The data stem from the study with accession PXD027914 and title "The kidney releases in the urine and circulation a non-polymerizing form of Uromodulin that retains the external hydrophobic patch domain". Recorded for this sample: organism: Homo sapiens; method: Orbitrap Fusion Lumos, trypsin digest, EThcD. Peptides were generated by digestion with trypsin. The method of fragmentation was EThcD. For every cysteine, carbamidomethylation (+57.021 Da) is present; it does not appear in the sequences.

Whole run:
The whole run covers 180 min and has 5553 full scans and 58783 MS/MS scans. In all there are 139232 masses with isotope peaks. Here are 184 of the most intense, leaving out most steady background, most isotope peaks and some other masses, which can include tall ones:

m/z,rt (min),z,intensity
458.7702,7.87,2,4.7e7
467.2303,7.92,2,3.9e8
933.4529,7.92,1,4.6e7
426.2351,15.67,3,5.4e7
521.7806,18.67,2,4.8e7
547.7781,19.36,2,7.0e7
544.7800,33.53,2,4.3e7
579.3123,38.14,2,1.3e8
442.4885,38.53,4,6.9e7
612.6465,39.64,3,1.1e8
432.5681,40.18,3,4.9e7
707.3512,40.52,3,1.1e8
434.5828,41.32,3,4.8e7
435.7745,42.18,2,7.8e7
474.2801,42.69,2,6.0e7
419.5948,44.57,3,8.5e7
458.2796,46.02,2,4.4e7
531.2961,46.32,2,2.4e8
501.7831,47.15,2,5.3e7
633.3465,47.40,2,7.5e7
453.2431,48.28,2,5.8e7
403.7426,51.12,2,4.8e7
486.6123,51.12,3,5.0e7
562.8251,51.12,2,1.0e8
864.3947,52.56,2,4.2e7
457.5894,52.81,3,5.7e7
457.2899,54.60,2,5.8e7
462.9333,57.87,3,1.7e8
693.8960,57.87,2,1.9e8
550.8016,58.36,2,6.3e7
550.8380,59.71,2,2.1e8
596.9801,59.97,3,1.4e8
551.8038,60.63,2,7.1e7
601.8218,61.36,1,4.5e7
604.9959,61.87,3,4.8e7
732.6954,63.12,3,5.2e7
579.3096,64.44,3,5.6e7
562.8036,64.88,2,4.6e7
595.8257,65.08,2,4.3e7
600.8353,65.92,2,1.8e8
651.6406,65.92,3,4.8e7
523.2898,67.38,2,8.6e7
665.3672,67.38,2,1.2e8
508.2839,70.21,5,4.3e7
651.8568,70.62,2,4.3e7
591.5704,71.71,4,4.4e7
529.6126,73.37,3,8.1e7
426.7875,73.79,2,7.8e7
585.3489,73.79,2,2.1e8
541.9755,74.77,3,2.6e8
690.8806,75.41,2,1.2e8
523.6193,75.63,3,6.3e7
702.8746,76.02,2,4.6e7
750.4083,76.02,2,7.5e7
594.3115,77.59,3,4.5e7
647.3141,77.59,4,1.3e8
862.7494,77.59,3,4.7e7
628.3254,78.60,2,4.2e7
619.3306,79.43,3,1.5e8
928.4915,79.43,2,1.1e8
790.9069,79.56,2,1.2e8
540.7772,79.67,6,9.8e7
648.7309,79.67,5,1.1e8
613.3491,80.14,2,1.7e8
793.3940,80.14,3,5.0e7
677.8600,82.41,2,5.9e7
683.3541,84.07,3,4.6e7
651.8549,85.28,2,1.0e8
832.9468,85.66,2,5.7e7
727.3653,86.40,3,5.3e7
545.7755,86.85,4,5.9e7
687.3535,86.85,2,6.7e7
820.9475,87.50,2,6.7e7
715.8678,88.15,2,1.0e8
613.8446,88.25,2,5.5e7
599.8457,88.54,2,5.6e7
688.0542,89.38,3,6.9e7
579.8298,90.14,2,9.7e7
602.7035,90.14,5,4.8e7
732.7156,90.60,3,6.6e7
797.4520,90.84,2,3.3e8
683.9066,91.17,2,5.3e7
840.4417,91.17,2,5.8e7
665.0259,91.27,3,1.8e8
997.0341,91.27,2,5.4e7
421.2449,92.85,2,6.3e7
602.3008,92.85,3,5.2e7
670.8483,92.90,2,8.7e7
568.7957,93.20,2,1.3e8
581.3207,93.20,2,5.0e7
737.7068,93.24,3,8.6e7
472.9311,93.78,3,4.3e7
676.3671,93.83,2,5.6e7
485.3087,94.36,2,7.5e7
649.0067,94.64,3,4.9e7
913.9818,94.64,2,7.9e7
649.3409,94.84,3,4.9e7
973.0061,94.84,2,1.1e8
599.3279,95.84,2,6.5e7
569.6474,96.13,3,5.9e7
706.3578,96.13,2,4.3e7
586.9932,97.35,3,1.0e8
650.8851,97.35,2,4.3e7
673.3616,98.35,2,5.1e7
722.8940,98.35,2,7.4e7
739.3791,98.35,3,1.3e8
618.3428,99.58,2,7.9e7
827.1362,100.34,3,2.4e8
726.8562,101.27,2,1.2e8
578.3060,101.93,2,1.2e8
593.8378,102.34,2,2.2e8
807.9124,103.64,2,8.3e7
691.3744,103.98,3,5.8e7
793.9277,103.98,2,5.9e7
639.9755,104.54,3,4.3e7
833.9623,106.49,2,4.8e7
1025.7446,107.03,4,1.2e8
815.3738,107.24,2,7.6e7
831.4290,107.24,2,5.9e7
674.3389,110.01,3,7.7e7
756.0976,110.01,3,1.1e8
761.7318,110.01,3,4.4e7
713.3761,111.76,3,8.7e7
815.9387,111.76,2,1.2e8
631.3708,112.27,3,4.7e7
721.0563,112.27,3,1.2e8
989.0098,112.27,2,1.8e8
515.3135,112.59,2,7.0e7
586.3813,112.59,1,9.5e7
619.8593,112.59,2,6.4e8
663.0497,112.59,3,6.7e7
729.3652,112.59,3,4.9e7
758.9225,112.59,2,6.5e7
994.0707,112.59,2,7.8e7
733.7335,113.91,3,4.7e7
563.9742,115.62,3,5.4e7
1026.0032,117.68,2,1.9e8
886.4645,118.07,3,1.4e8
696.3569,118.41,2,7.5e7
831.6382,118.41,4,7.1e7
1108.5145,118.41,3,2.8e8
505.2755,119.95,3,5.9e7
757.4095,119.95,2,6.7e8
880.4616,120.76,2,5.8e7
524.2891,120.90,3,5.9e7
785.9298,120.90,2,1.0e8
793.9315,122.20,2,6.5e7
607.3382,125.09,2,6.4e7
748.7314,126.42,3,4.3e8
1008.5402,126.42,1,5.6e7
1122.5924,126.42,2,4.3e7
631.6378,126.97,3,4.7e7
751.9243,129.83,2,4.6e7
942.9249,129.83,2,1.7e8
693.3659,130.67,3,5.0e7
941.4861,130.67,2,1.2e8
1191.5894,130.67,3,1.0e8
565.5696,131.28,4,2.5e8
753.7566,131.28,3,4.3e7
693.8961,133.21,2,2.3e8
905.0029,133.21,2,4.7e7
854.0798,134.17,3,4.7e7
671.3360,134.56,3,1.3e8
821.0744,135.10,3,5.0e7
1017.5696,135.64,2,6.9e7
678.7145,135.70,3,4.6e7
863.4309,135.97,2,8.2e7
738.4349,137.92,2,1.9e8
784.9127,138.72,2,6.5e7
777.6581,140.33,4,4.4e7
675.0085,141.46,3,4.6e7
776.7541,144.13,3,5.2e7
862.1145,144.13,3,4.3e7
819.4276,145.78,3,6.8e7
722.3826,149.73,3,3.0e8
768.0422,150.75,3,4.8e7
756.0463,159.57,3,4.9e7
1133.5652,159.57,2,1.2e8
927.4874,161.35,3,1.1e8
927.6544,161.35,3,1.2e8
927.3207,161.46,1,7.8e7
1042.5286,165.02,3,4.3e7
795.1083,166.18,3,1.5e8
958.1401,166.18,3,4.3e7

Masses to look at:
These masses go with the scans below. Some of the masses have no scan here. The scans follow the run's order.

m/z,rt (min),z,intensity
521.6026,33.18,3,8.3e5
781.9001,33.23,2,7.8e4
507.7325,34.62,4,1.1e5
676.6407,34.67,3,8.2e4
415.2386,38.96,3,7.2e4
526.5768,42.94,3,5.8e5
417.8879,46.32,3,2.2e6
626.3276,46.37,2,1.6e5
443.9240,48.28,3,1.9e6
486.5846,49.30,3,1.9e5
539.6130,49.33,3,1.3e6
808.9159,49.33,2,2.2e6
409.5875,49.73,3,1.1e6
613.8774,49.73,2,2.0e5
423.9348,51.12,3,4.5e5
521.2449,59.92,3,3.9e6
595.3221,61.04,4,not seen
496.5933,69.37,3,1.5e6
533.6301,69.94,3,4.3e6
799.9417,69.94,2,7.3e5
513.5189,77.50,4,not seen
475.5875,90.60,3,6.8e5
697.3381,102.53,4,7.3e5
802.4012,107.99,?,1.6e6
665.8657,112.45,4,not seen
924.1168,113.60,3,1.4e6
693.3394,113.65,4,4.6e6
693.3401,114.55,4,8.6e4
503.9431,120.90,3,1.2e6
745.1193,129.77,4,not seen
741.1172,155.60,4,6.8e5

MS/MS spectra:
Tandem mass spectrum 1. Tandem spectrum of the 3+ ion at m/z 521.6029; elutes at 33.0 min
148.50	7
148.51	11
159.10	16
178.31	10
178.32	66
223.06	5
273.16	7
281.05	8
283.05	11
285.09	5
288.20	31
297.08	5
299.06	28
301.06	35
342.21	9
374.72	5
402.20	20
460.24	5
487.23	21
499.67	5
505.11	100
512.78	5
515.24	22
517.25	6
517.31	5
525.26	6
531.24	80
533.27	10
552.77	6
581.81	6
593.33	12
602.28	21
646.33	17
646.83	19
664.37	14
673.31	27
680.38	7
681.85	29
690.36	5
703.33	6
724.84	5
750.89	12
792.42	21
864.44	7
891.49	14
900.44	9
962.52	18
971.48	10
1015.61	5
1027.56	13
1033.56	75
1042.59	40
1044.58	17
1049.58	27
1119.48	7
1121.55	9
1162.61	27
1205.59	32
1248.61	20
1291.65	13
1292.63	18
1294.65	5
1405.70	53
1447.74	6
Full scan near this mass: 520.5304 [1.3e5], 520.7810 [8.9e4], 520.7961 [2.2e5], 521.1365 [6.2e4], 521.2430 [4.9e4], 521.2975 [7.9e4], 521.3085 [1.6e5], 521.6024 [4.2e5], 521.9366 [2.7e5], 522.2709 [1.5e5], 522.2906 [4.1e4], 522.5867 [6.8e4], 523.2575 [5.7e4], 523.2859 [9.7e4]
Fragment matches: 288.20: y2 +IR | 680.38: y6 | 1049.58: y10 | 460.24: y13(3+) +AEE | 159.10: z1 +R | 593.33: z5 | 664.37: z6 +A | 792.42: z7 +Q | 891.49: z8 +V | 962.52: z9 +A | 1033.56: z10 +A | 1162.61: z11 +E | 581.81: z11(2+) | 1291.65: z12 +E | 646.33: z12(2+) | 681.85: z13(2+) +A | 273.16: c3 +SPA | 402.20: c4 +E | 531.24: c5 +E | 602.28: c6 +A | 673.31: c7 +A | 900.44: c9 +VQ | 971.48: c10 +A | 1205.59: c12 +HP | 1292.63: c13 +S | 1405.70: c14 +I | 646.83: z12(2+) isotope
Shortlist:
  SPAEEAAVQAHPSIR (prob. 99%)

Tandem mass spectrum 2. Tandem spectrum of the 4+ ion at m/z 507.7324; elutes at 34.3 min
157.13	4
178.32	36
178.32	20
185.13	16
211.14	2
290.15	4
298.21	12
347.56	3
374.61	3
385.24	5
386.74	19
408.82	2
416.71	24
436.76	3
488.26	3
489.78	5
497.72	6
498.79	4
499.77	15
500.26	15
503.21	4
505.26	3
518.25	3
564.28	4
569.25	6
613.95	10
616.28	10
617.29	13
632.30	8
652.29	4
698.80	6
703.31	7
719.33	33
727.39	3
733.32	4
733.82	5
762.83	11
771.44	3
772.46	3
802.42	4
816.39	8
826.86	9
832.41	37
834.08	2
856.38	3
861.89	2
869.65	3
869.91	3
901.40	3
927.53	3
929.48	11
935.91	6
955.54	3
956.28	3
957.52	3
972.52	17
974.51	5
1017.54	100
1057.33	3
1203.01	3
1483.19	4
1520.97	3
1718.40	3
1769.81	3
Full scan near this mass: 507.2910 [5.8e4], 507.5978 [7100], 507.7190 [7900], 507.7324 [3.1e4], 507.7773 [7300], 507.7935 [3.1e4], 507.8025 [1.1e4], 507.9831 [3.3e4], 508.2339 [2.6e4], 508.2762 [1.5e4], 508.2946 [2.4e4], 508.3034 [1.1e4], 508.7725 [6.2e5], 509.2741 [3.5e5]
Fragment matches: 869.91: y14(2+) | 613.95: y15(3+) +T | 505.26: z4 | 733.32: z12(2+) | 861.89: z14(2+) +KE | 652.29: z16(3+) +MT | 503.21: b13(3+) | 564.28: c5 | 856.38: c7 +EY | 569.25: c10(2+) +GSH | 698.80: c12(2+) +CV | 762.83: c13(2+) +Q | 826.86: c14(2+) +Q | 935.91: c16(2+) +FA | 733.82: z12(2+) isotope
Shortlist:
  GMTKEEYGSHCVQQFAR (prob. 90%)

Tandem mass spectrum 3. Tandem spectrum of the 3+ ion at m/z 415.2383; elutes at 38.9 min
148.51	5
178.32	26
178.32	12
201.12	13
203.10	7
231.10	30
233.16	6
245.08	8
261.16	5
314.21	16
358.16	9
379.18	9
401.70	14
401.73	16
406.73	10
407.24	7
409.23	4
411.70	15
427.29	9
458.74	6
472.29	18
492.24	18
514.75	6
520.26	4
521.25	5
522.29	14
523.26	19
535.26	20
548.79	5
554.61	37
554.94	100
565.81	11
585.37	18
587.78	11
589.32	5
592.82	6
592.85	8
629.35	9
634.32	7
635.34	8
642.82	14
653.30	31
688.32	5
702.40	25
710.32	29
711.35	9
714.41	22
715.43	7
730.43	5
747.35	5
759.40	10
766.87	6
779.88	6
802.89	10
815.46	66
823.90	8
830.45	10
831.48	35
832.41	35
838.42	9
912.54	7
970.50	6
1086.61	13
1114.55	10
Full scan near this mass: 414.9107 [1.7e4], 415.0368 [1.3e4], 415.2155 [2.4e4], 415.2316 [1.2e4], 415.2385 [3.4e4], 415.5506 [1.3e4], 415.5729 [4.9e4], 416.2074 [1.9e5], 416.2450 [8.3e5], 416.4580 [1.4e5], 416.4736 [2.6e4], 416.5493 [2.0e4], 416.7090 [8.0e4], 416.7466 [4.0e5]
Fragment matches: 522.29: y9(2+) | 565.81: y10(2+) +S | 629.35: z5 | 912.54: z8 +LIG | 201.12: b2 +LS | 715.43: c7 | 830.45: c8 +D | 1086.61: c10 +KQ | 409.23: prec-18(3+)
Shortlist:
  LSDLIGVDKQR (prob. 99%)

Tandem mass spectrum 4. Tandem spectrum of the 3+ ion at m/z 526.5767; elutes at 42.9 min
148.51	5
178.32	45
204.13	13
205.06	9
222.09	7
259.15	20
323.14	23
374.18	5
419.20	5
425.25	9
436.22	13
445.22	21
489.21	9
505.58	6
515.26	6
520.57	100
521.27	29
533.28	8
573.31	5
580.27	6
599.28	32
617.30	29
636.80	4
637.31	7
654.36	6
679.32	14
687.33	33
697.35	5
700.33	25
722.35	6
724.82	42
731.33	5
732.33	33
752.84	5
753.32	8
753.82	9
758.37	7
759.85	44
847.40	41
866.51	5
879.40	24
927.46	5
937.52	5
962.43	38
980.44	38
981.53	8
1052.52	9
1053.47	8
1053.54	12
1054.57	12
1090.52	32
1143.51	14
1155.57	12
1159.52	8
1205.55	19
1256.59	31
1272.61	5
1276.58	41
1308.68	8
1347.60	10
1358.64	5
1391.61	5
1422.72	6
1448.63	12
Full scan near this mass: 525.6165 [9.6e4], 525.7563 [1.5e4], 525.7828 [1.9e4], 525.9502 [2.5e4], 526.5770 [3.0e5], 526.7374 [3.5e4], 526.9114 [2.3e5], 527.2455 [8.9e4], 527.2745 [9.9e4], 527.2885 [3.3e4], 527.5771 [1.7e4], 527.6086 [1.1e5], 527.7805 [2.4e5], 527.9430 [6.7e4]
Fragment matches: 204.13: y2 +GK | 1159.52: y10 | 580.27: y10(2+) | 1272.61: y11 +L | 636.80: y11(2+) | 687.33: y12(2+) +T | 374.18: z4 | 489.21: z5 +D | 617.30: z6 +K | 732.33: z7 +D | 879.40: z8 +F | 980.44: z9 +T | 1143.51: z10 +Y | 1256.59: z11 +L | 679.32: z12(2+) +T | 752.84: z13(2+) +M[Oxidation] | 205.06: b2 +GM[Oxidation] | 419.20: b4 +TL | 222.09: c2 +GM[Oxidation] | 323.14: c3 +T | 436.22: c4 +L | 599.28: c5 +Y | 700.33: c6 +T | 847.40: c7 +F | 962.43: c8 +D | 1090.52: c9 +K | 1205.55: c10 +D | 1276.58: c11 +A | 1391.61: c12 +D | 1448.63: c13 +G | 724.82: c13(2+) | 1358.64: z12+1 | 520.57: prec-18(3+)
Shortlist:
  GM[Oxidation]TLYTFDKDADGK (prob. 99%)

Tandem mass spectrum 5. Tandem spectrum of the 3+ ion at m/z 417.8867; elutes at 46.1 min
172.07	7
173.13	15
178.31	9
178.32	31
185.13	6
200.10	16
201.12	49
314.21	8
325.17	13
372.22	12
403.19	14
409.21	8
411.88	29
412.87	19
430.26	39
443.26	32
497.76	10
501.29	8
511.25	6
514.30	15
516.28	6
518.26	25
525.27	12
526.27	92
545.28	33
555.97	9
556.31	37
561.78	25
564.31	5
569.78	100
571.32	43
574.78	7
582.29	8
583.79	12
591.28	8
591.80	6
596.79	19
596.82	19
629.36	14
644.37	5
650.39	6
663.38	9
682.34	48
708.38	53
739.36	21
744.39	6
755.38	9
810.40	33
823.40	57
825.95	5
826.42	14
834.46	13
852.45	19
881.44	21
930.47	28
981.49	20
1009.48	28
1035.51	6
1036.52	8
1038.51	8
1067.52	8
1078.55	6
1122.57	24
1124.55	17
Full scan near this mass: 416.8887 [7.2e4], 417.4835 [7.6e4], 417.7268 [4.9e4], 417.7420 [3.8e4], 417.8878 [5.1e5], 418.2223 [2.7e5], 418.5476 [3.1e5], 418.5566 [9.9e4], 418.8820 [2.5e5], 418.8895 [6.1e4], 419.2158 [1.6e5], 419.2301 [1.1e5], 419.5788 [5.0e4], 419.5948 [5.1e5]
Fragment matches: 755.38: y6 | 826.42: y7 +A | 497.76: y9(2+) +PA | 526.27: y10(2+) +G | 569.78: y11(2+) +S | 430.26: z3 +WLK | 545.28: z4 +D | 682.34: z5 +H | 739.36: z6 +G | 810.40: z7 +A | 881.44: z8 +A | 1035.51: z10 +GP | 518.26: z10(2+) | 201.12: b2 +LS | 372.22: c4 | 443.26: c5 +A | 514.30: c6 +A | 571.32: c7 +G | 708.38: c8 +H | 823.40: c9 +D | 1009.48: c10 +W | 1122.57: c11 +L | 1036.52: z10+1 | 173.13: a2 | 411.88: prec-18(3+) | 200.10: AAG internal
Shortlist:
  LSGPAAGHDWLK (prob. 99%)

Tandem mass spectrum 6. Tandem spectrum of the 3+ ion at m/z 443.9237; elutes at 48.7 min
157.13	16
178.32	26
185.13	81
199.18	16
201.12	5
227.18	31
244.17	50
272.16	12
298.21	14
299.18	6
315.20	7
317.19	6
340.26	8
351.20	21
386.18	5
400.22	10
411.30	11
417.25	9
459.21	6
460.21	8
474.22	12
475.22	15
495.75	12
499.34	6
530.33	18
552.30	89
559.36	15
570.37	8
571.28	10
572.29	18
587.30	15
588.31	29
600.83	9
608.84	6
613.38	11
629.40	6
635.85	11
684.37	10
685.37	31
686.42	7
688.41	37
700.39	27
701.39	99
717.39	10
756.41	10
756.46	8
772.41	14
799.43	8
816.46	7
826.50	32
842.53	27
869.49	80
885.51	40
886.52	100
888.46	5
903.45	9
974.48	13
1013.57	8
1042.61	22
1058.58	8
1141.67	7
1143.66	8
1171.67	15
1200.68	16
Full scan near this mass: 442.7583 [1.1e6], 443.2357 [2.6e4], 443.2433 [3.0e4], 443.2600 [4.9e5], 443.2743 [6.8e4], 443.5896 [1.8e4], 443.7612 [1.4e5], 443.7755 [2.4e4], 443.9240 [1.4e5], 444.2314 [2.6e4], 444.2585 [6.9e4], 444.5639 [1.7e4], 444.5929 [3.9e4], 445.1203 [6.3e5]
Fragment matches: 495.75: y9(2+) | 552.30: y10(2+) +L | 608.84: y11(2+) +L | 772.41: z7 | 903.45: z8 +M | 974.48: z9 +A | 227.18: b2 +LL | 340.26: b3 +L | 411.30: b4 +A | 559.36: c5 | 688.41: c6 +E | 1042.61: c9 +RPT | 1143.66: c10 +T | 1200.68: c11 +G | 199.18: a2 | 298.21: LLA internal
Shortlist:
  LLLAMERPTTGK (prob. 99%)
Likely interfering peptide: NGKEVTAVIELR/3 at m/z 443.59, with 417.25: y3 | 530.33: y4 | 629.40: y5 | 799.43: b8

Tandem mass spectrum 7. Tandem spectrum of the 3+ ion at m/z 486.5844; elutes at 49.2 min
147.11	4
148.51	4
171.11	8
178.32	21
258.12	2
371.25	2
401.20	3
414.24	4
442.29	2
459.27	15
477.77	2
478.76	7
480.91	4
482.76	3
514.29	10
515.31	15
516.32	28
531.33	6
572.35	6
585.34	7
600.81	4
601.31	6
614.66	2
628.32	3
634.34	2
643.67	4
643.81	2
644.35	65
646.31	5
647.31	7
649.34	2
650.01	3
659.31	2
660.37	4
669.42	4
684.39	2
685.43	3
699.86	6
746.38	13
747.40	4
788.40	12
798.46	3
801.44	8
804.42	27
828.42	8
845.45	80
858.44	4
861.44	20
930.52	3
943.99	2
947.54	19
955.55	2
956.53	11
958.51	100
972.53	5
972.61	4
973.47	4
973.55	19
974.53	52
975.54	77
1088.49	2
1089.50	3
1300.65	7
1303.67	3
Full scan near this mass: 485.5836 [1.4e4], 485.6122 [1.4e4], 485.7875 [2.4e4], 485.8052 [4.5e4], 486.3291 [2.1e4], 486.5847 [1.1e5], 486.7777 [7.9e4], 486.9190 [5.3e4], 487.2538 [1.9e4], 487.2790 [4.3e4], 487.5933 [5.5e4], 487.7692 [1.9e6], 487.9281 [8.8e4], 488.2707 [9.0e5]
Fragment matches: 600.81: y11(2+) | 371.25: z3 +VIR | 972.53: z9 | 628.32: z12(2+) +APD | 258.12: b2 +WA | 659.31: c6 | 858.44: c8 +AK | 973.47: c9 +D | 1088.49: c10 +D | 1300.65: c12 +VI | 480.91: prec-17(3+) | 601.31: y11(2+) isotope | 1089.50: c10 isotope
Shortlist:
  WAPDATAKDDVIR (prob. 55%)
Likely interfering peptide: ASELLGLNR/2 at m/z 486.78, with 401.20: b4 | 459.27: y4 | 514.29: b5 | 572.35: y5 | 684.39: b7 | 685.43: y6

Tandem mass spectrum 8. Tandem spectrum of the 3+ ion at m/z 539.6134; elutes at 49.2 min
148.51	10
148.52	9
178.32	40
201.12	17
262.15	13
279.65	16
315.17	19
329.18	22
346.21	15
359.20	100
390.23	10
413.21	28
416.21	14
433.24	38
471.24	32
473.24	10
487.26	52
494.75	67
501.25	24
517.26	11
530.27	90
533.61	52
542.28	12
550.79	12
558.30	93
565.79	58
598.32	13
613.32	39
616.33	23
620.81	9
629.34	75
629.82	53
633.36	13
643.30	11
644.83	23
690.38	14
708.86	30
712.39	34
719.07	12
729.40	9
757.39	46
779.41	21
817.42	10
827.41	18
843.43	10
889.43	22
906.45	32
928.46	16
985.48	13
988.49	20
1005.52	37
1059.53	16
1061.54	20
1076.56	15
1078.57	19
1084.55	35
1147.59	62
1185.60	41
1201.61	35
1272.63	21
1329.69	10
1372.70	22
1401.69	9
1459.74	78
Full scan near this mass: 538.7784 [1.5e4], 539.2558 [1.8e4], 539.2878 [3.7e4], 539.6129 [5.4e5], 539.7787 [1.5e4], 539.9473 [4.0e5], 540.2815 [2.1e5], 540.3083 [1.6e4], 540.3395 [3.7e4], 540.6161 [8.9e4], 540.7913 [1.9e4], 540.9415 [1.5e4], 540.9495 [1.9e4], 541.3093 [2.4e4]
Fragment matches: 262.15: y2 +SR | 359.20: y3 +P | 487.26: y4 +Q | 558.30: y5 +A | 279.65: y5(2+) | 629.34: y6 +A | 315.17: y6(2+) | 843.43: y8 +DV | 501.25: y10(2+) +GT | 550.79: y11(2+) +V | 1201.61: y12 +T | 644.83: y13(2+) +S | 708.86: y14(2+) +Q | 471.24: z4 | 542.28: z5 +A | 613.32: z6 +A | 712.39: z7 +V | 827.41: z8 +D | 928.46: z9 +T | 985.48: z10 +G | 1084.55: z11 +V | 1185.60: z12 +T | 1272.63: z13 +S | 757.39: z15(2+) +LQ | 201.12: b2 +SL | 329.18: b3 +Q | 416.21: b4 +S | 517.26: b5 +T | 616.33: b6 +V | 889.43: b9 +GTD | 988.49: b10 +V | 1059.53: b11 +A | 346.21: c3 +SLQ | 433.24: c4 +S | 633.36: c6 +TV | 690.38: c7 +G | 906.45: c9 +TD | 1005.52: c10 +V | 1076.56: c11 +A | 1147.59: c12 +A | 1372.70: c14 +QP | 1459.74: c15 +S | 413.21: y8-18(2+) | 1401.69: z14+1 | 598.32: b6-18 | 533.61: prec-18(3+)
Shortlist:
  SLQSTVGTDVAAQPSR (prob. 99%)

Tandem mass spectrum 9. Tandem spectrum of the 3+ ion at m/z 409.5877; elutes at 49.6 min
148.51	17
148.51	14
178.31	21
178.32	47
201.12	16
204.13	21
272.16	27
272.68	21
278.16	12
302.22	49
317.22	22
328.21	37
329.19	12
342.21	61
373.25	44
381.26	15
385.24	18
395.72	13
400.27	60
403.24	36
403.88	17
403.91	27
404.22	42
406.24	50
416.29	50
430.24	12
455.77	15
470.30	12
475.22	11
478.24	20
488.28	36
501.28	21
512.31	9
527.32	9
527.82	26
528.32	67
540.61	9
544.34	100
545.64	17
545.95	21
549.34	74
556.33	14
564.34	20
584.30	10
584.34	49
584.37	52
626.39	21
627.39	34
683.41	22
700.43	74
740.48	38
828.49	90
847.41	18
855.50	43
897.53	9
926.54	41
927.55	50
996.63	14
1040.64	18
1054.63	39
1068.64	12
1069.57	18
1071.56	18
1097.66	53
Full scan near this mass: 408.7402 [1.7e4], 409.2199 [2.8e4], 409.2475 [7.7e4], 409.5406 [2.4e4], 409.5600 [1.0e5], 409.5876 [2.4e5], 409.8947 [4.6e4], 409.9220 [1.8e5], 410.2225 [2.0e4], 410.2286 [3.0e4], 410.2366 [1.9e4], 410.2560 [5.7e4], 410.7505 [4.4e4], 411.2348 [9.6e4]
Fragment matches: 204.13: y2 +GK | 317.22: y3 +I | 416.29: y4 +V | 544.34: y5 +Q | 272.68: y5(2+) | 564.34: y11(2+) | 400.27: z4 | 528.32: z5 +Q | 627.39: z6 +V | 740.48: z7 +L | 855.50: z8 +D | 926.54: z9 +A | 1054.63: z10 +K | 527.82: z10(2+) | 556.33: z11(2+) +G | 584.34: b6 | 683.41: b7 +V | 342.21: b7(2+) | 406.24: b8(2+) +Q | 455.77: b9(2+) +V | 512.31: b10(2+) +I | 302.22: c3 +VGK | 373.25: c4 +A | 488.28: c5 +D | 700.43: c7 +LV | 828.49: c8 +Q | 927.55: c9 +V | 1040.64: c10 +I | 1097.66: c11 +G | 549.34: c11(2+) | 527.32: y5-17 | 626.39: y6-17 | 403.91: prec-17(3+)
Shortlist:
  VGKADLVQVIGK (prob. 99%)

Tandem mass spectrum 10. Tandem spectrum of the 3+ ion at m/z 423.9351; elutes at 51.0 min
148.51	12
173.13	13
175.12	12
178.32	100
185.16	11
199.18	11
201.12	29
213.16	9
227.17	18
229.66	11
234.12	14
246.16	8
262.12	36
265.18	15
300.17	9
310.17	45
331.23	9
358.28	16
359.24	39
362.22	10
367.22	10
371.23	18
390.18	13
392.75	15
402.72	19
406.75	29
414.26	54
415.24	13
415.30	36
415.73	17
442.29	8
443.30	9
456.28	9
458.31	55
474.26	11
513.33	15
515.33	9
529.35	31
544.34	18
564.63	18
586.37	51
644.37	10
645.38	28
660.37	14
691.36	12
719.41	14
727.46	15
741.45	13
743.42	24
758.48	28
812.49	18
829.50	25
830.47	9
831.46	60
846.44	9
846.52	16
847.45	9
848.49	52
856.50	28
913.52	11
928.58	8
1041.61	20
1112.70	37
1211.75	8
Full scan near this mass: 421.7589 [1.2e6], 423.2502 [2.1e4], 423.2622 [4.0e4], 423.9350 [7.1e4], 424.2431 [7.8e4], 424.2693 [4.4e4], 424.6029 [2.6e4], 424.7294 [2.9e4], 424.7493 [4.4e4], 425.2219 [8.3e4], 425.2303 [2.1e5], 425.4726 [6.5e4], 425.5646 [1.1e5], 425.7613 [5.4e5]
Fragment matches: 175.12: y1 +R | 246.16: y2 +A | 359.24: y3 +L | 458.31: y4 +V | 229.66: y4(2+) | 529.35: y5 +A | 265.18: y5(2+) | 442.29: z4 | 513.33: z5 +A | 727.46: z7 +TL | 856.50: z8 +E | 913.52: z9 +G | 1041.61: z10 +K | 213.16: b2 +LV | 741.45: b7 | 371.23: b7(2+) | 812.49: b8 +A | 406.75: b8(2+) | 456.28: b9(2+) +V | 358.28: c3 +LVK | 415.30: c4 +G | 544.34: c5 +E | 758.48: c7 +TL | 928.58: c9 +AV | 1112.70: c11 +LA | 443.30: z4+1 | 362.22: b7-18(2+) | 185.16: a2
Shortlist:
  LVKGETLAVLAR (prob. 99%)

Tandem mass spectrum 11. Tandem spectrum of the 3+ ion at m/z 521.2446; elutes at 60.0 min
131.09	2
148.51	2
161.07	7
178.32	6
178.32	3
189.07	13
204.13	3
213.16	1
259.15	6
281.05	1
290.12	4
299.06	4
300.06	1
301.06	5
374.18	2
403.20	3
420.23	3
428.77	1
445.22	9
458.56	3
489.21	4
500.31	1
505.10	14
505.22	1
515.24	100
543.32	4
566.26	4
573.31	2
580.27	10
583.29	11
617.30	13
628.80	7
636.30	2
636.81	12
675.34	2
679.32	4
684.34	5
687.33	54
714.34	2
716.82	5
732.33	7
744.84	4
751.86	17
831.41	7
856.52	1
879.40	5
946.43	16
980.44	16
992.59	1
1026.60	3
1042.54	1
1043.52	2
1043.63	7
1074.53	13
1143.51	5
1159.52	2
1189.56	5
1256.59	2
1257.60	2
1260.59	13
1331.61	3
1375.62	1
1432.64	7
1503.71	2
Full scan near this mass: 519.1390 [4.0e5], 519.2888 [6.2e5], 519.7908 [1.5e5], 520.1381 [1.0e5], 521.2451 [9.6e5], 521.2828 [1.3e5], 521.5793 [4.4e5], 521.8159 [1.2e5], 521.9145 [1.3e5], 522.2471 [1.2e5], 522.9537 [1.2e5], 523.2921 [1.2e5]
Compared with scan 4, the neutral mass is about 16.00 Da lighter. Shared peaks include that scan's z5, z6, z7, z8, z9, z10, z11 and z12(2+). Shifted by that mass: that scan's b2 to 189.07, b4 to 403.20, c4 to 420.23, c5 to 583.29, c6 to 684.34.
Fragment matches: 204.13: y2 +GK | 505.22: y5 +DAD | 1159.52: y10 | 580.27: y10(2+) | 636.81: y11(2+) +L | 687.33: y12(2+) +T | 458.56: y12(3+) | 131.09: z1 +K | 374.18: z4 +ADG | 489.21: z5 +D | 617.30: z6 +K | 732.33: z7 +D | 879.40: z8 +F | 980.44: z9 +T | 1143.51: z10 +Y | 1256.59: z11 +L | 628.80: z11(2+) | 679.32: z12(2+) +T | 744.84: z13(2+) +M | 189.07: b2 +GM | 290.12: b3 +T | 403.20: b4 +L | 566.26: b5 +Y | 420.23: c4 | 583.29: c5 +Y | 684.34: c6 +T | 831.41: c7 +F | 946.43: c8 +D | 1074.53: c9 +K | 1189.56: c10 +D | 1260.59: c11 +A | 1375.62: c12 +D | 1432.64: c13 +G | 716.82: c13(2+) | 1257.60: z11+1 | 161.07: a2 | 515.24: prec-18(3+)
Shortlist:
  GMTLYTFDKDADGK (prob. 99%)

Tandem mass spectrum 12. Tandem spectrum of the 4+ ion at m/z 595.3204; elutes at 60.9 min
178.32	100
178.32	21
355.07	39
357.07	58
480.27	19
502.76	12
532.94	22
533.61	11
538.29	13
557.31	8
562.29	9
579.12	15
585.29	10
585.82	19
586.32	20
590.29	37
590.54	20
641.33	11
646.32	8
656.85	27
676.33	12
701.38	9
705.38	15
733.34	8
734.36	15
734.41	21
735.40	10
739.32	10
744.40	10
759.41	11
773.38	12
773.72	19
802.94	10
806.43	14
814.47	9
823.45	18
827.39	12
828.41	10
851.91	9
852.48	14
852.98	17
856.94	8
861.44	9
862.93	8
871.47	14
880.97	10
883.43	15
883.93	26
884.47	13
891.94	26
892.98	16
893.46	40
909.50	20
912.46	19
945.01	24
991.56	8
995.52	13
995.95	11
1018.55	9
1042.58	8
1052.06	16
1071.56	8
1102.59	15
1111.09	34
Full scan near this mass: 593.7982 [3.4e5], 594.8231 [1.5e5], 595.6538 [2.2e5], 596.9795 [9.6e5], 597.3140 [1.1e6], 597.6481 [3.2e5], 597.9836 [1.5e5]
Fragment matches: 562.29: z5 | 676.33: z6 +N | 912.46: z8 +HV | 646.32: z11(2+) +LEH | 759.41: z13(2+) +II | 823.45: z14(2+) +K | 880.97: z15(2+) +D | 995.52: z17(2+) +TQ | 1052.06: z18(2+) +L | 734.36: c7 | 734.41: c13(2+) | 802.94: c14(2+) +H | 852.48: c15(2+) +V | 909.50: c16(2+) +N | 945.01: c17(2+) +A | 1018.55: c18(2+) +F | 1111.09: c20(2+) +GQ | 585.29: b6-17 | 828.41: b8-17 | 852.98: c15(2+) isotope
Shortlist:
  TGTLTQDKIILEHHVNAFGQR (prob. 99%)

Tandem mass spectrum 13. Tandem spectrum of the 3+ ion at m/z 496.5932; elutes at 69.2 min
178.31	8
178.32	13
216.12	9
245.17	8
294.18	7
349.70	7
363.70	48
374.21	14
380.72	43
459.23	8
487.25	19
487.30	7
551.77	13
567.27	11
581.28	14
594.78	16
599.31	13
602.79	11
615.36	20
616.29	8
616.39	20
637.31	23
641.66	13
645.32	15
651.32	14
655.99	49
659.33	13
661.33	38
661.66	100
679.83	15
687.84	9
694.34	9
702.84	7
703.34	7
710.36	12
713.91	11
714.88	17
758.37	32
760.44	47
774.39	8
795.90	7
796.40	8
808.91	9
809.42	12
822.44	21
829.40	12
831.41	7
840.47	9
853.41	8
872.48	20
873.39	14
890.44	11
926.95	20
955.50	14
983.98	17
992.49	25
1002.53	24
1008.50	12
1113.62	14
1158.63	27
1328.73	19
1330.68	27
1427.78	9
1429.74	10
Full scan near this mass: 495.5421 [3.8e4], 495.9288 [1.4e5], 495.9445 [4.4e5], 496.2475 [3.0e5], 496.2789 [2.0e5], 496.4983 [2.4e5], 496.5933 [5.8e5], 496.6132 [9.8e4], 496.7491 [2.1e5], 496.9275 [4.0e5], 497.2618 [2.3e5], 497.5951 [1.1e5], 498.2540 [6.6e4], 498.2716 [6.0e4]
Fragment matches: 774.39: y7 | 567.27: y10(2+) +MID | 602.79: y11(2+) +A | 659.33: y12(2+) +L | 687.84: y13(2+) +G | 216.12: z2 +GR | 487.25: z4 +RD | 616.29: z5 +E | 758.37: z7 +AA | 873.39: z8 +D | 594.78: z11(2+) +AMI | 651.32: z12(2+) +L | 679.83: z13(2+) +G | 616.39: c6 | 1002.53: c10 | 1158.63: c11 +R | 1330.68: c13 +DG | 872.48: c9-1
Shortlist:
  IGLAMIDAAERDGR (prob. 99%)

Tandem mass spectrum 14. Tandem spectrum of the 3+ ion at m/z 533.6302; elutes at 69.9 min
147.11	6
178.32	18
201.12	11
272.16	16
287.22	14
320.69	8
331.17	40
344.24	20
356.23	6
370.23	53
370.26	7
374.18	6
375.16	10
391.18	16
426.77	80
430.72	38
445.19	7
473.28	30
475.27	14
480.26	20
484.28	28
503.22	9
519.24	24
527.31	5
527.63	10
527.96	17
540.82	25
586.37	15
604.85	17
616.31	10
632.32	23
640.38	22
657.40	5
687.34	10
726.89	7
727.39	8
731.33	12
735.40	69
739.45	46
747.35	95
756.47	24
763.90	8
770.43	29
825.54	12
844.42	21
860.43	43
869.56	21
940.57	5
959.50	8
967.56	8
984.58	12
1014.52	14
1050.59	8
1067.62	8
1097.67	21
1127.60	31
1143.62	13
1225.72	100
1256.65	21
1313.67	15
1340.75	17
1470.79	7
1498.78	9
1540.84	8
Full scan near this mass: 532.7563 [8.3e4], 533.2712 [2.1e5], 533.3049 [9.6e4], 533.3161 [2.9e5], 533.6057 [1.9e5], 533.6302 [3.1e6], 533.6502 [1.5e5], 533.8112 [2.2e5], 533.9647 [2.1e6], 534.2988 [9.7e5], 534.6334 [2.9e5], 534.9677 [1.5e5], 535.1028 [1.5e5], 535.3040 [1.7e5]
Fragment matches: 147.11: y1 +K | 391.18: y3 +DE | 519.24: y4 +Q | 632.32: y5 +I | 747.35: y6 +D | 374.18: y6(2+) | 860.43: y7 +L | 430.72: y7(2+) | 959.50: y8 +V | 480.26: y8(2+) | 1143.62: y10 +IA | 375.16: z3 +DEK | 503.22: z4 +Q | 616.31: z5 +I | 731.33: z6 +D | 844.42: z7 +L | 1014.52: z9 +AV | 1127.60: z10 +I | 1256.65: z11 +E | 1313.67: z12 +G | 640.38: b6 | 320.69: b6(2+) | 739.45: b7 +V | 370.23: b7(2+) | 426.77: b8(2+) +L | 967.56: b9 +D | 484.28: b9(2+) | 540.82: b10(2+) +I | 604.85: b11(2+) +Q | 726.89: b13(2+) +DE | 287.22: c2 +LR | 344.24: c3 +G | 473.28: c4 +E | 586.37: c5 +I | 657.40: c6 +A | 756.47: c7 +V | 869.56: c8 +L | 984.58: c9 +D | 1097.67: c10 +I | 1225.72: c11 +Q | 1340.75: c12 +D | 735.40: c13(2+) +E | 1470.79: z13+1 | 527.63: prec-18(3+) | 527.96: prec-17(3+) | 727.39: b13(2+) isotope
Shortlist:
  LRGEIAVLDIQDEK (prob. 99%)

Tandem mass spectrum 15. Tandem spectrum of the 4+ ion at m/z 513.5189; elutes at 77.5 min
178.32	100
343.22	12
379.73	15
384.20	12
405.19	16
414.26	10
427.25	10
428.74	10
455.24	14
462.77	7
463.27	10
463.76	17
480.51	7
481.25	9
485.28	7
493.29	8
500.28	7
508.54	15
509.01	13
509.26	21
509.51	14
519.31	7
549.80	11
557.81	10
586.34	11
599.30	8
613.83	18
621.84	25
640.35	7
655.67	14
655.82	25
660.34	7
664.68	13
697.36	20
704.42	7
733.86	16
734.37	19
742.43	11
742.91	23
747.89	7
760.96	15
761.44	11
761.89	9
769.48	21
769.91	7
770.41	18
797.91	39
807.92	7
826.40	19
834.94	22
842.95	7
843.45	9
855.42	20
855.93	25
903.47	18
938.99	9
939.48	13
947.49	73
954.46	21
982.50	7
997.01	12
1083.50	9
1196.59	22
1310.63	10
Fragment matches: 379.73: y7(2+) | 493.29: y9(2+) +LN | 557.81: y10(2+) +E | 621.84: y11(2+) +Q | 742.91: y13(2+) +IE | 842.95: y15(2+) +AE | 343.22: z3 +ALR | 586.34: z5 +KD | 742.43: z7 +GV | 428.74: z8(2+) +N | 485.28: z9(2+) +L | 549.80: z10(2+) +E | 613.83: z11(2+) +Q | 834.94: z15(2+) | 903.47: z16(2+) +H | 982.50: z18(2+) +SA | 405.19: b8(2+) | 384.20: c4 | 455.24: c5 +A | 697.36: c7 +EI | 826.40: c8 +E | 954.46: c9 +Q | 1083.50: c10 +E | 1196.59: c11 +L | 1310.63: c12 +N | 655.82: c12(2+) | 733.86: c14(2+) +GV | 797.91: c15(2+) +K | 855.42: c16(2+) +D | 947.49: c18(2+) +AL | 509.01: prec-18(4+) | 509.26: prec-17(4+) | 509.51: prec-17(4+) isotope | 734.37: c14(2+) isotope | 843.45: y15(2+) isotope | 855.93: c16(2+) isotope
Shortlist:
  ASAHAEIEQELNGVKDALR (prob. 99%)

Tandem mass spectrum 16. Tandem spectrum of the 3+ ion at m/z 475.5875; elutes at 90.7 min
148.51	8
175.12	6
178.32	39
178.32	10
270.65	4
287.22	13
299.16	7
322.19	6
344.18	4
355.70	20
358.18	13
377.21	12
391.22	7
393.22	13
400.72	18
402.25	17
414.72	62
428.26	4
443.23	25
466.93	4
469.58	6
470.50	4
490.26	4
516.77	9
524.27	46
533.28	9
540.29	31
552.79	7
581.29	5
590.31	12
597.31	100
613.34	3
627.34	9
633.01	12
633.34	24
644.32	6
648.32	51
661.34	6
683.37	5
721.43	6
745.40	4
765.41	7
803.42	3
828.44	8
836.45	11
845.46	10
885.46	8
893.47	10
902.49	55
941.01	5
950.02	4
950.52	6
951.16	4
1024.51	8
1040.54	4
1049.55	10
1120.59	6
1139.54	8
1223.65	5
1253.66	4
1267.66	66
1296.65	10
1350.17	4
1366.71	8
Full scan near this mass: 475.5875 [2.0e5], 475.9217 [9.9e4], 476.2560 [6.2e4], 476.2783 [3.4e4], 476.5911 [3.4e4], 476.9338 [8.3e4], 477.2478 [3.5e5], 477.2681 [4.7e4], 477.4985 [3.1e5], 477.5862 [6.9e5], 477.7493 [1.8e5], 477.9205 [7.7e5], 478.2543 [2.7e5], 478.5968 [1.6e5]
Fragment matches: 175.12: y1 +R | 322.19: y2 +F | 393.22: y3 +A | 540.29: y4 +F | 270.65: y4(2+) | 597.31: y5 +G | 299.16: y5(2+) | 355.70: y6(2+) +L | 391.22: y7(2+) +A | 1040.54: y10 +MGA | 377.21: z3 +AFR | 524.27: z4 +F | 581.29: z5 +G | 765.41: z7 +AL | 836.45: z8 +A | 893.47: z9 +G | 1024.51: z10 +M | 1139.54: z11 +D | 648.32: z12(2+) +R | 644.32: b6 | 358.18: b7(2+) +A | 828.44: b8 +L | 414.72: b8(2+) | 885.46: b9 +G | 443.23: b9(2+) | 516.77: b10(2+) +F | 287.22: c2 +IR | 402.25: c3 +D | 533.28: c4 +M | 590.31: c5 +G | 661.34: c6 +A | 845.46: c8 +AL | 902.49: c9 +G | 1049.55: c10 +F | 1120.59: c11 +A | 1267.66: c12 +F | 1296.65: z12+1 | 469.58: prec-18(3+)
Shortlist:
  IRDMGAALGFAFR (prob. 99%)

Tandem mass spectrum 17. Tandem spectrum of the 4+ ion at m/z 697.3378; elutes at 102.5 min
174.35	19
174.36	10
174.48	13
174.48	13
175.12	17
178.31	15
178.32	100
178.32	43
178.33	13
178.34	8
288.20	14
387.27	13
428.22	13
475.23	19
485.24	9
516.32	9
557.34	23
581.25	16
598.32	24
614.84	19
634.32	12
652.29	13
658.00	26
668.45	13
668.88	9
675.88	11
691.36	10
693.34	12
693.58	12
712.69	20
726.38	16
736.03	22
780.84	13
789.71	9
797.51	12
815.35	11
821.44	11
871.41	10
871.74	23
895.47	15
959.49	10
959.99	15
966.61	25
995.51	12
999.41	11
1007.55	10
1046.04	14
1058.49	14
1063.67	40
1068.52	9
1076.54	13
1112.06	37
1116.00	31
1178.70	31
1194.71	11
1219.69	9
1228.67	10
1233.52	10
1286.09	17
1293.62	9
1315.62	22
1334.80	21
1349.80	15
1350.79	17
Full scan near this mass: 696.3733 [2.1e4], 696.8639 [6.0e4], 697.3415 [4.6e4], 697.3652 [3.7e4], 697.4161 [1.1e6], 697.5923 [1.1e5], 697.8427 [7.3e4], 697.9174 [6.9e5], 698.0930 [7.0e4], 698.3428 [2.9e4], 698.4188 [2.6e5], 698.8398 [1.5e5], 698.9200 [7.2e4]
Fragment matches: 175.12: y1 +R | 581.25: y4 +CM[Oxidation]V | 652.29: y5 +A | 815.35: y6 +Y | 999.41: z8 | 1233.52: z10 +SF | 1058.49: z18(2+) | 1116.00: z19(2+) +D | 1286.09: z22(2+) +KPD | 634.32: b17(3+) | 658.00: b18(3+) +A | 736.03: b20(3+) +YA | 871.41: b23(3+) +CM[Oxidation]V | 557.34: c5 | 1228.67: c11 | 614.84: c11(2+) | 821.44: c15(2+) | 959.49: c17(2+) +FE | 1076.54: c19(2+) +AY | 1112.06: c20(2+) +A | 871.74: b23(3+) isotope
Shortlist:
  AKKPDDWVITGTPQSFEAYACM[Oxidation]VR (prob. 99%)
Likely interfering peptide: AQDLGIQPLAVIR/2 at m/z 697.41, with 288.20: y2 | 387.27: y3 | 428.22: b4 | 485.24: b5 | 598.32: b6 | 668.45: y6 | 726.38: b7 | 966.61: y9 | 1007.55: b10

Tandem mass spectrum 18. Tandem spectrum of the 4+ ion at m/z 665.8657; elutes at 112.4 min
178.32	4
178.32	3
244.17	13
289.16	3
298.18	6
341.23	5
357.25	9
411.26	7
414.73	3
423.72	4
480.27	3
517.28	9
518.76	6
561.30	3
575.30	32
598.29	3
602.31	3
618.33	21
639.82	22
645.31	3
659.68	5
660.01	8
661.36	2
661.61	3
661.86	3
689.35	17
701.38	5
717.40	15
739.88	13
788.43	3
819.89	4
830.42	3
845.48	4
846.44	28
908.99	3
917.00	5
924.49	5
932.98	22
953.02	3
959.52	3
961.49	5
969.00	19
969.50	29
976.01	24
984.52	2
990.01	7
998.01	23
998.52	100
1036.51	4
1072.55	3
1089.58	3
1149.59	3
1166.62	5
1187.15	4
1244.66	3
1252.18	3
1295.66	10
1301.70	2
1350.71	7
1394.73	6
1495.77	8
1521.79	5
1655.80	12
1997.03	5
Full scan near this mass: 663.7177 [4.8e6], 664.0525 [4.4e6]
Fragment matches: 959.52: y10 | 480.27: y10(2+) | 788.43: y15(2+) | 917.00: y18(2+) +SGL | 908.99: z18(2+) | 701.38: z21(3+) +TLA | 1187.15: z24(2+) +GIT | 1244.66: z25(2+) +D | 414.73: b8(2+) | 289.16: c2 +RD | 661.36: c6 | 845.48: c8 +LA | 1252.18: c25(2+) | 661.61: prec-17(4+) | 661.86: prec-17(4+) isotope
Shortlist:
  RDGITTLASGLQFEVLTAGTGAKPTR (prob. 90%)
Likely interfering peptide: GGEISHVLNEIEVTCLPK/3 at m/z 665.68, with 244.17: y2 | 357.25: y3 | 517.28: y4 | 618.33: y5 | 717.40: y6 | 846.44: y7 | 1036.51: b10 | 1149.59: b11

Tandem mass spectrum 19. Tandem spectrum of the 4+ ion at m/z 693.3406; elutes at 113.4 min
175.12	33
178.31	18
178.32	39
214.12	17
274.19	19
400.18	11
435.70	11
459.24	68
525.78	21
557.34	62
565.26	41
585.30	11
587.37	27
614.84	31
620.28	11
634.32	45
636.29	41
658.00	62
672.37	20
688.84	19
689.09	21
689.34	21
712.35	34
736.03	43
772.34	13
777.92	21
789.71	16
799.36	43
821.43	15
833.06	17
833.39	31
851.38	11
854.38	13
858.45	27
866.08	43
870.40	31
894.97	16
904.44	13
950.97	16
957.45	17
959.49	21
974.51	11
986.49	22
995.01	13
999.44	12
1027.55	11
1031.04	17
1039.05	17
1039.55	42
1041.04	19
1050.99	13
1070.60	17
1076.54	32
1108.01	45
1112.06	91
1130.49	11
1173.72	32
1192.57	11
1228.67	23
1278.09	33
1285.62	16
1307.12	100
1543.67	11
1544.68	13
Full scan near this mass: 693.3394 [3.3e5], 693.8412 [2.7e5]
Compared with scan 17, the neutral mass is about 15.99 Da lighter. Shared peaks include that scan's c5, c11, c11(2+), c15(2+), c17(2+), c19(2+), c20(2+) and y1. Moved by the same mass, divided by the ion's charge: scan 17's b23(3+) to 866.08, y4 to 565.26, y5 to 636.29, y6 to 799.36, z19(2+) to 1108.01.
Fragment matches: 175.12: y1 +R | 274.19: y2 +V | 565.26: y4 +CM | 636.29: y5 +A | 799.36: y6 +Y | 400.18: y6(2+) | 870.40: y7 +A | 435.70: y7(2+) | 999.44: y8 +E | 620.28: z5 | 854.38: z7 +AY | 1130.49: z9 +FE | 1543.67: z13 | 772.34: z13(2+) | 851.38: z15(2+) +TG | 957.45: z17(2+) +VI | 1108.01: z19(2+) +DW | 1278.09: z22(2+) +KPD | 950.97: b17(2+) | 634.32: b17(3+) | 986.49: b18(2+) +A | 658.00: b18(3+) | 712.35: b19(3+) +Y | 736.03: b20(3+) +A | 833.06: b22(3+) +CM | 866.08: b23(3+) +V | 557.34: c5 | 672.37: c6 +D | 858.45: c7 +W | 1070.60: c9 +VI | 1228.67: c11 +TG | 614.84: c11(2+) | 777.92: c14(2+) +TPQ | 821.43: c15(2+) +S | 894.97: c16(2+) +F | 959.49: c17(2+) +E | 995.01: c18(2+) +A | 1076.54: c19(2+) +Y | 1112.06: c20(2+) +A | 1307.12: c23(2+) +CMV | 1544.68: z13+1 | 688.84: prec-18(4+) | 689.09: prec-17(4+) | 689.34: prec-17(4+) isotope | 833.39: b22(3+) isotope
Shortlist:
  AKKPDDWVITGTPQSFEAYACMVR (prob. 99%)

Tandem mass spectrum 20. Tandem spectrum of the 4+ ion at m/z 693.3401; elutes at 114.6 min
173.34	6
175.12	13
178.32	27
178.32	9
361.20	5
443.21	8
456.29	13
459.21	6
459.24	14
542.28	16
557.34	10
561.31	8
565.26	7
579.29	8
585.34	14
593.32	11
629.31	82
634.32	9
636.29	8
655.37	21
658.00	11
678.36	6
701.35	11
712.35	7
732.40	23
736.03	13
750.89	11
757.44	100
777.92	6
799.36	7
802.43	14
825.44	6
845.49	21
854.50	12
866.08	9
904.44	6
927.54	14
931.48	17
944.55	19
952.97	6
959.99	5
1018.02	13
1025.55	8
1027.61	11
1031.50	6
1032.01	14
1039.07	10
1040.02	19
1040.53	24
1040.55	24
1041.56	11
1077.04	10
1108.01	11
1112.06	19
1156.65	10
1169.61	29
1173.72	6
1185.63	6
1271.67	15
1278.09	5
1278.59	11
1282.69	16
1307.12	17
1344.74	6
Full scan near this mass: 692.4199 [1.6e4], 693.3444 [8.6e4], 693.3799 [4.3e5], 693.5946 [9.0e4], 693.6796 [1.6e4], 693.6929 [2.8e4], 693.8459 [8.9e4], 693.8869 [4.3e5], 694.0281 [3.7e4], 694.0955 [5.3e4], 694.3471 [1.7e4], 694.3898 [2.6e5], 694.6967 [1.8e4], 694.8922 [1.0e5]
The same precursor as scan 19. The peaks in common include that scan's c20(2+), c23(2+), y1, y4, y5, y6, z19(2+) and z22(2+).
Fragment matches: 175.12: y1 +R | 565.26: y4 +CMV | 636.29: y5 +A | 799.36: y6 +Y | 1108.01: z19(2+) | 1278.09: z22(2+) +KPD | 542.28: b15(3+) | 634.32: b17(3+) +FE | 658.00: b18(3+) +A | 712.35: b19(3+) +Y | 736.03: b20(3+) +A | 866.08: b23(3+) +CMV | 557.34: c5 | 777.92: c14(2+) | 1112.06: c20(2+) | 1307.12: c23(2+) +CMV | 1278.59: z22(2+) isotope
Shortlist:
  AKKPDDWVITGTPQSFEAYACMVR (prob. 90%)
Likely interfering peptide: VDEVVIFEPLAR/2 at m/z 693.89, with 443.21: b4 | 456.29: y4 | 585.34: y5 | 655.37: b6 | 732.40: y6 | 802.43: b7 | 845.49: y7 | 931.48: b8 | 944.55: y8

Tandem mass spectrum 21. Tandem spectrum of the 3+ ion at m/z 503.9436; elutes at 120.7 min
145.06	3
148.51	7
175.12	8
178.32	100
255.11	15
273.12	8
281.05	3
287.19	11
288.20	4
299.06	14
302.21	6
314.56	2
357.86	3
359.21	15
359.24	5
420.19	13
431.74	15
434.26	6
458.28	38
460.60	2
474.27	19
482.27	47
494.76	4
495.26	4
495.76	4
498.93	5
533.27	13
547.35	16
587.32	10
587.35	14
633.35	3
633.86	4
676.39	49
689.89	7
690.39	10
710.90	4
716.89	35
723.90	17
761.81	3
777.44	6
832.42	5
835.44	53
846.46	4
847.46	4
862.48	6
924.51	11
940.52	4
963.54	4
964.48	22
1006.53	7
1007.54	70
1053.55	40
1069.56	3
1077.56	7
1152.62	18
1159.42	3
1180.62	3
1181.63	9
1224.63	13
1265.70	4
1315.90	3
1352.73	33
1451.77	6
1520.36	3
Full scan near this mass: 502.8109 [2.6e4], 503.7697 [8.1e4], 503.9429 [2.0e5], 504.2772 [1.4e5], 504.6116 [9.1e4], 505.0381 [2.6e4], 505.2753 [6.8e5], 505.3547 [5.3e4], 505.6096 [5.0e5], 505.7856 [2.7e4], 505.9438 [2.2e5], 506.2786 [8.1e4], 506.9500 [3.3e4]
Fragment matches: 175.12: y1 +R | 940.52: y7 | 1069.56: y8 +E | 689.89: y11(2+) +PIV | 287.19: z2 +KR | 434.26: z3 +F | 547.35: z4 +L | 676.39: z5 +E | 777.44: z6 +T | 924.51: z7 +F | 1053.55: z8 +E | 1152.62: z9 +V | 1265.70: z10 +I | 633.35: z10(2+) | 359.21: c3 +MPI | 458.28: c4 +V | 587.32: c5 +E | 835.44: c7 +FT | 964.48: c8 +E | 1077.56: c9 +L | 1224.63: c10 +F | 1352.73: c11 +K | 288.20: z2+1 | 633.86: z10(2+) isotope | 690.39: y11(2+) isotope
Shortlist:
  MPIVEFTELFKR (prob. 99%)

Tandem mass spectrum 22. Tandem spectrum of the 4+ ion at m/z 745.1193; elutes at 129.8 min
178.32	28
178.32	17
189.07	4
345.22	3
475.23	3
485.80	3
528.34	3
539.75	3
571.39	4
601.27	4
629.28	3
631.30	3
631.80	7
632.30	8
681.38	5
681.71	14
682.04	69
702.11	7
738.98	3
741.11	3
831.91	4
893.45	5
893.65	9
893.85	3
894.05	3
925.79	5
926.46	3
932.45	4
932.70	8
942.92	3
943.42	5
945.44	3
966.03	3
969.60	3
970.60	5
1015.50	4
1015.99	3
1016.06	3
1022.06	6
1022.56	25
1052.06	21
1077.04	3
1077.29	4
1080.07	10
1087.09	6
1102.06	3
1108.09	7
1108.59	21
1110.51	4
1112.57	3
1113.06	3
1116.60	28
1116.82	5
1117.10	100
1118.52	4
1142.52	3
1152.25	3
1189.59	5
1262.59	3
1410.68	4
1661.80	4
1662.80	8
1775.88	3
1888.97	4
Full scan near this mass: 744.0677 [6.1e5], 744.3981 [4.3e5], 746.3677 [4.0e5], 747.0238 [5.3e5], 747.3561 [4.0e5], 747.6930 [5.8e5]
Fragment matches: 475.23: z8(2+) | 539.75: z9(2+) +E | 831.91: z14(2+) | 1189.59: z21(2+) | 925.79: z24(3+) +NPW | 601.27: c5 | 1015.50: c18(2+) | 1410.68: c25(2+) | 1661.80: y14-17
Shortlist:
  ADNPWLVEM[Oxidation]VAGLIDKDEQPEEVAHR (prob. 85%)

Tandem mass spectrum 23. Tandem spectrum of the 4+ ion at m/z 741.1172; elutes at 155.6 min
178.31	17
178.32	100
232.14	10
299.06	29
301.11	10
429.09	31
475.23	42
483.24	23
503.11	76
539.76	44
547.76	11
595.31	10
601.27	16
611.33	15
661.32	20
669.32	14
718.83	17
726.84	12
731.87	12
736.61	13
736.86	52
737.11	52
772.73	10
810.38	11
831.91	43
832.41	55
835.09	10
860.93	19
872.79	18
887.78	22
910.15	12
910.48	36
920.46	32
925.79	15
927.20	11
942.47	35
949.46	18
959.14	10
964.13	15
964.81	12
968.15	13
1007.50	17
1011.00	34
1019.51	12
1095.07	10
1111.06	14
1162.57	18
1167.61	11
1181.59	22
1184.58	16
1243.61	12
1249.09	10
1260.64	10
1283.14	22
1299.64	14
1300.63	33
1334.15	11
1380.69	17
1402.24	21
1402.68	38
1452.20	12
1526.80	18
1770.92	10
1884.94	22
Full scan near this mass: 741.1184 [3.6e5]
Compared with scan 22, the neutral mass is about 16.01 Da lighter. The peaks in common include that scan's c5, z8(2+), z9(2+) and z14(2+). Moved by the same mass, divided by the ion's charge: that scan's c18(2+) to 1007.50, c25(2+) to 1402.68, z21(2+) to 1181.59, z24(3+) to 920.46.
Fragment matches: 611.33: y5 | 483.24: y8(2+) +QPE | 547.76: y9(2+) +E | 669.32: y11(2+) +KD | 726.84: y12(2+) +D | 887.78: y23(3+) | 925.79: y24(3+) +N | 595.31: z5 | 949.46: z8 +QPE | 475.23: z8(2+) | 539.76: z9(2+) +E | 661.32: z11(2+) +KD | 718.83: z12(2+) +D | 831.91: z14(2+) +LI | 1011.00: z18(2+) | 1181.59: z21(2+) +LVE | 920.46: z24(3+) +NPW | 301.11: b3 +ADN | 601.27: c5 | 942.47: c8 +LVE | 1243.61: c11 +MVA | 1300.63: c12 +G | 1526.80: c14 +LI | 1884.94: c17 +DKD | 1007.50: c18(2+) +E | 1184.58: c21(2+) +QPE | 1249.09: c22(2+) +E | 1334.15: c24(2+) +VA | 1402.68: c25(2+) +H | 736.61: prec-18(4+) | 736.86: prec-17(4+) | 737.11: prec-17(4+) isotope | 832.41: z14(2+) isotope
Shortlist:
  ADNPWLVEMVAGLIDKDEQPEEVAHR (prob. 99%)

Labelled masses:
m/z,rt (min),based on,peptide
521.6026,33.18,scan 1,SPAEEAAVQAHPSIR
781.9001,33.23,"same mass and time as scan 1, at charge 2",SPAEEAAVQAHPSIR
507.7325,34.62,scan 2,GMTKEEYGSHCVQQFAR
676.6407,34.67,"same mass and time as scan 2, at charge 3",GMTKEEYGSHCVQQFAR
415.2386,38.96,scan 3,LSDLIGVDKQR
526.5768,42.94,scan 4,GM[Oxidation]TLYTFDKDADGK
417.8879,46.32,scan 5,LSGPAAGHDWLK
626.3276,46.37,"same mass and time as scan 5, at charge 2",LSGPAAGHDWLK
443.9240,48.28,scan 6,LLLAMERPTTGK
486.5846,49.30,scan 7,WAPDATAKDDVIR (uncertain)
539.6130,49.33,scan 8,SLQSTVGTDVAAQPSR
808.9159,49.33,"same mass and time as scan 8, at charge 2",SLQSTVGTDVAAQPSR
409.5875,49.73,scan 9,VGKADLVQVIGK
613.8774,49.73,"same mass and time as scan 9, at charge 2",VGKADLVQVIGK
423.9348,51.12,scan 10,LVKGETLAVLAR
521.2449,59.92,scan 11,GMTLYTFDKDADGK
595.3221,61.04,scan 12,TGTLTQDKIILEHHVNAFGQR
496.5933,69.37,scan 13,IGLAMIDAAERDGR
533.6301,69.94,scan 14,LRGEIAVLDIQDEK
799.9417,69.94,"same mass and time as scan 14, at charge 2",LRGEIAVLDIQDEK
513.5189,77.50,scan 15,ASAHAEIEQELNGVKDALR
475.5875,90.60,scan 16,IRDMGAALGFAFR
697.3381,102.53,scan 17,AKKPDDWVITGTPQSFEAYACM[Oxidation]VR
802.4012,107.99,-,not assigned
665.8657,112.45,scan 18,RDGITTLASGLQFEVLTAGTGAKPTR
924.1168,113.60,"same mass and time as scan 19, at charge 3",AKKPDDWVITGTPQSFEAYACMVR
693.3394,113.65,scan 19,AKKPDDWVITGTPQSFEAYACMVR
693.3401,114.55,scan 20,AKKPDDWVITGTPQSFEAYACMVR
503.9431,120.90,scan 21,MPIVEFTELFKR
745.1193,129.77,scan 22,ADNPWLVEM[Oxidation]VAGLIDKDEQPEEVAHR
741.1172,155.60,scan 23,ADNPWLVEMVAGLIDKDEQPEEVAHR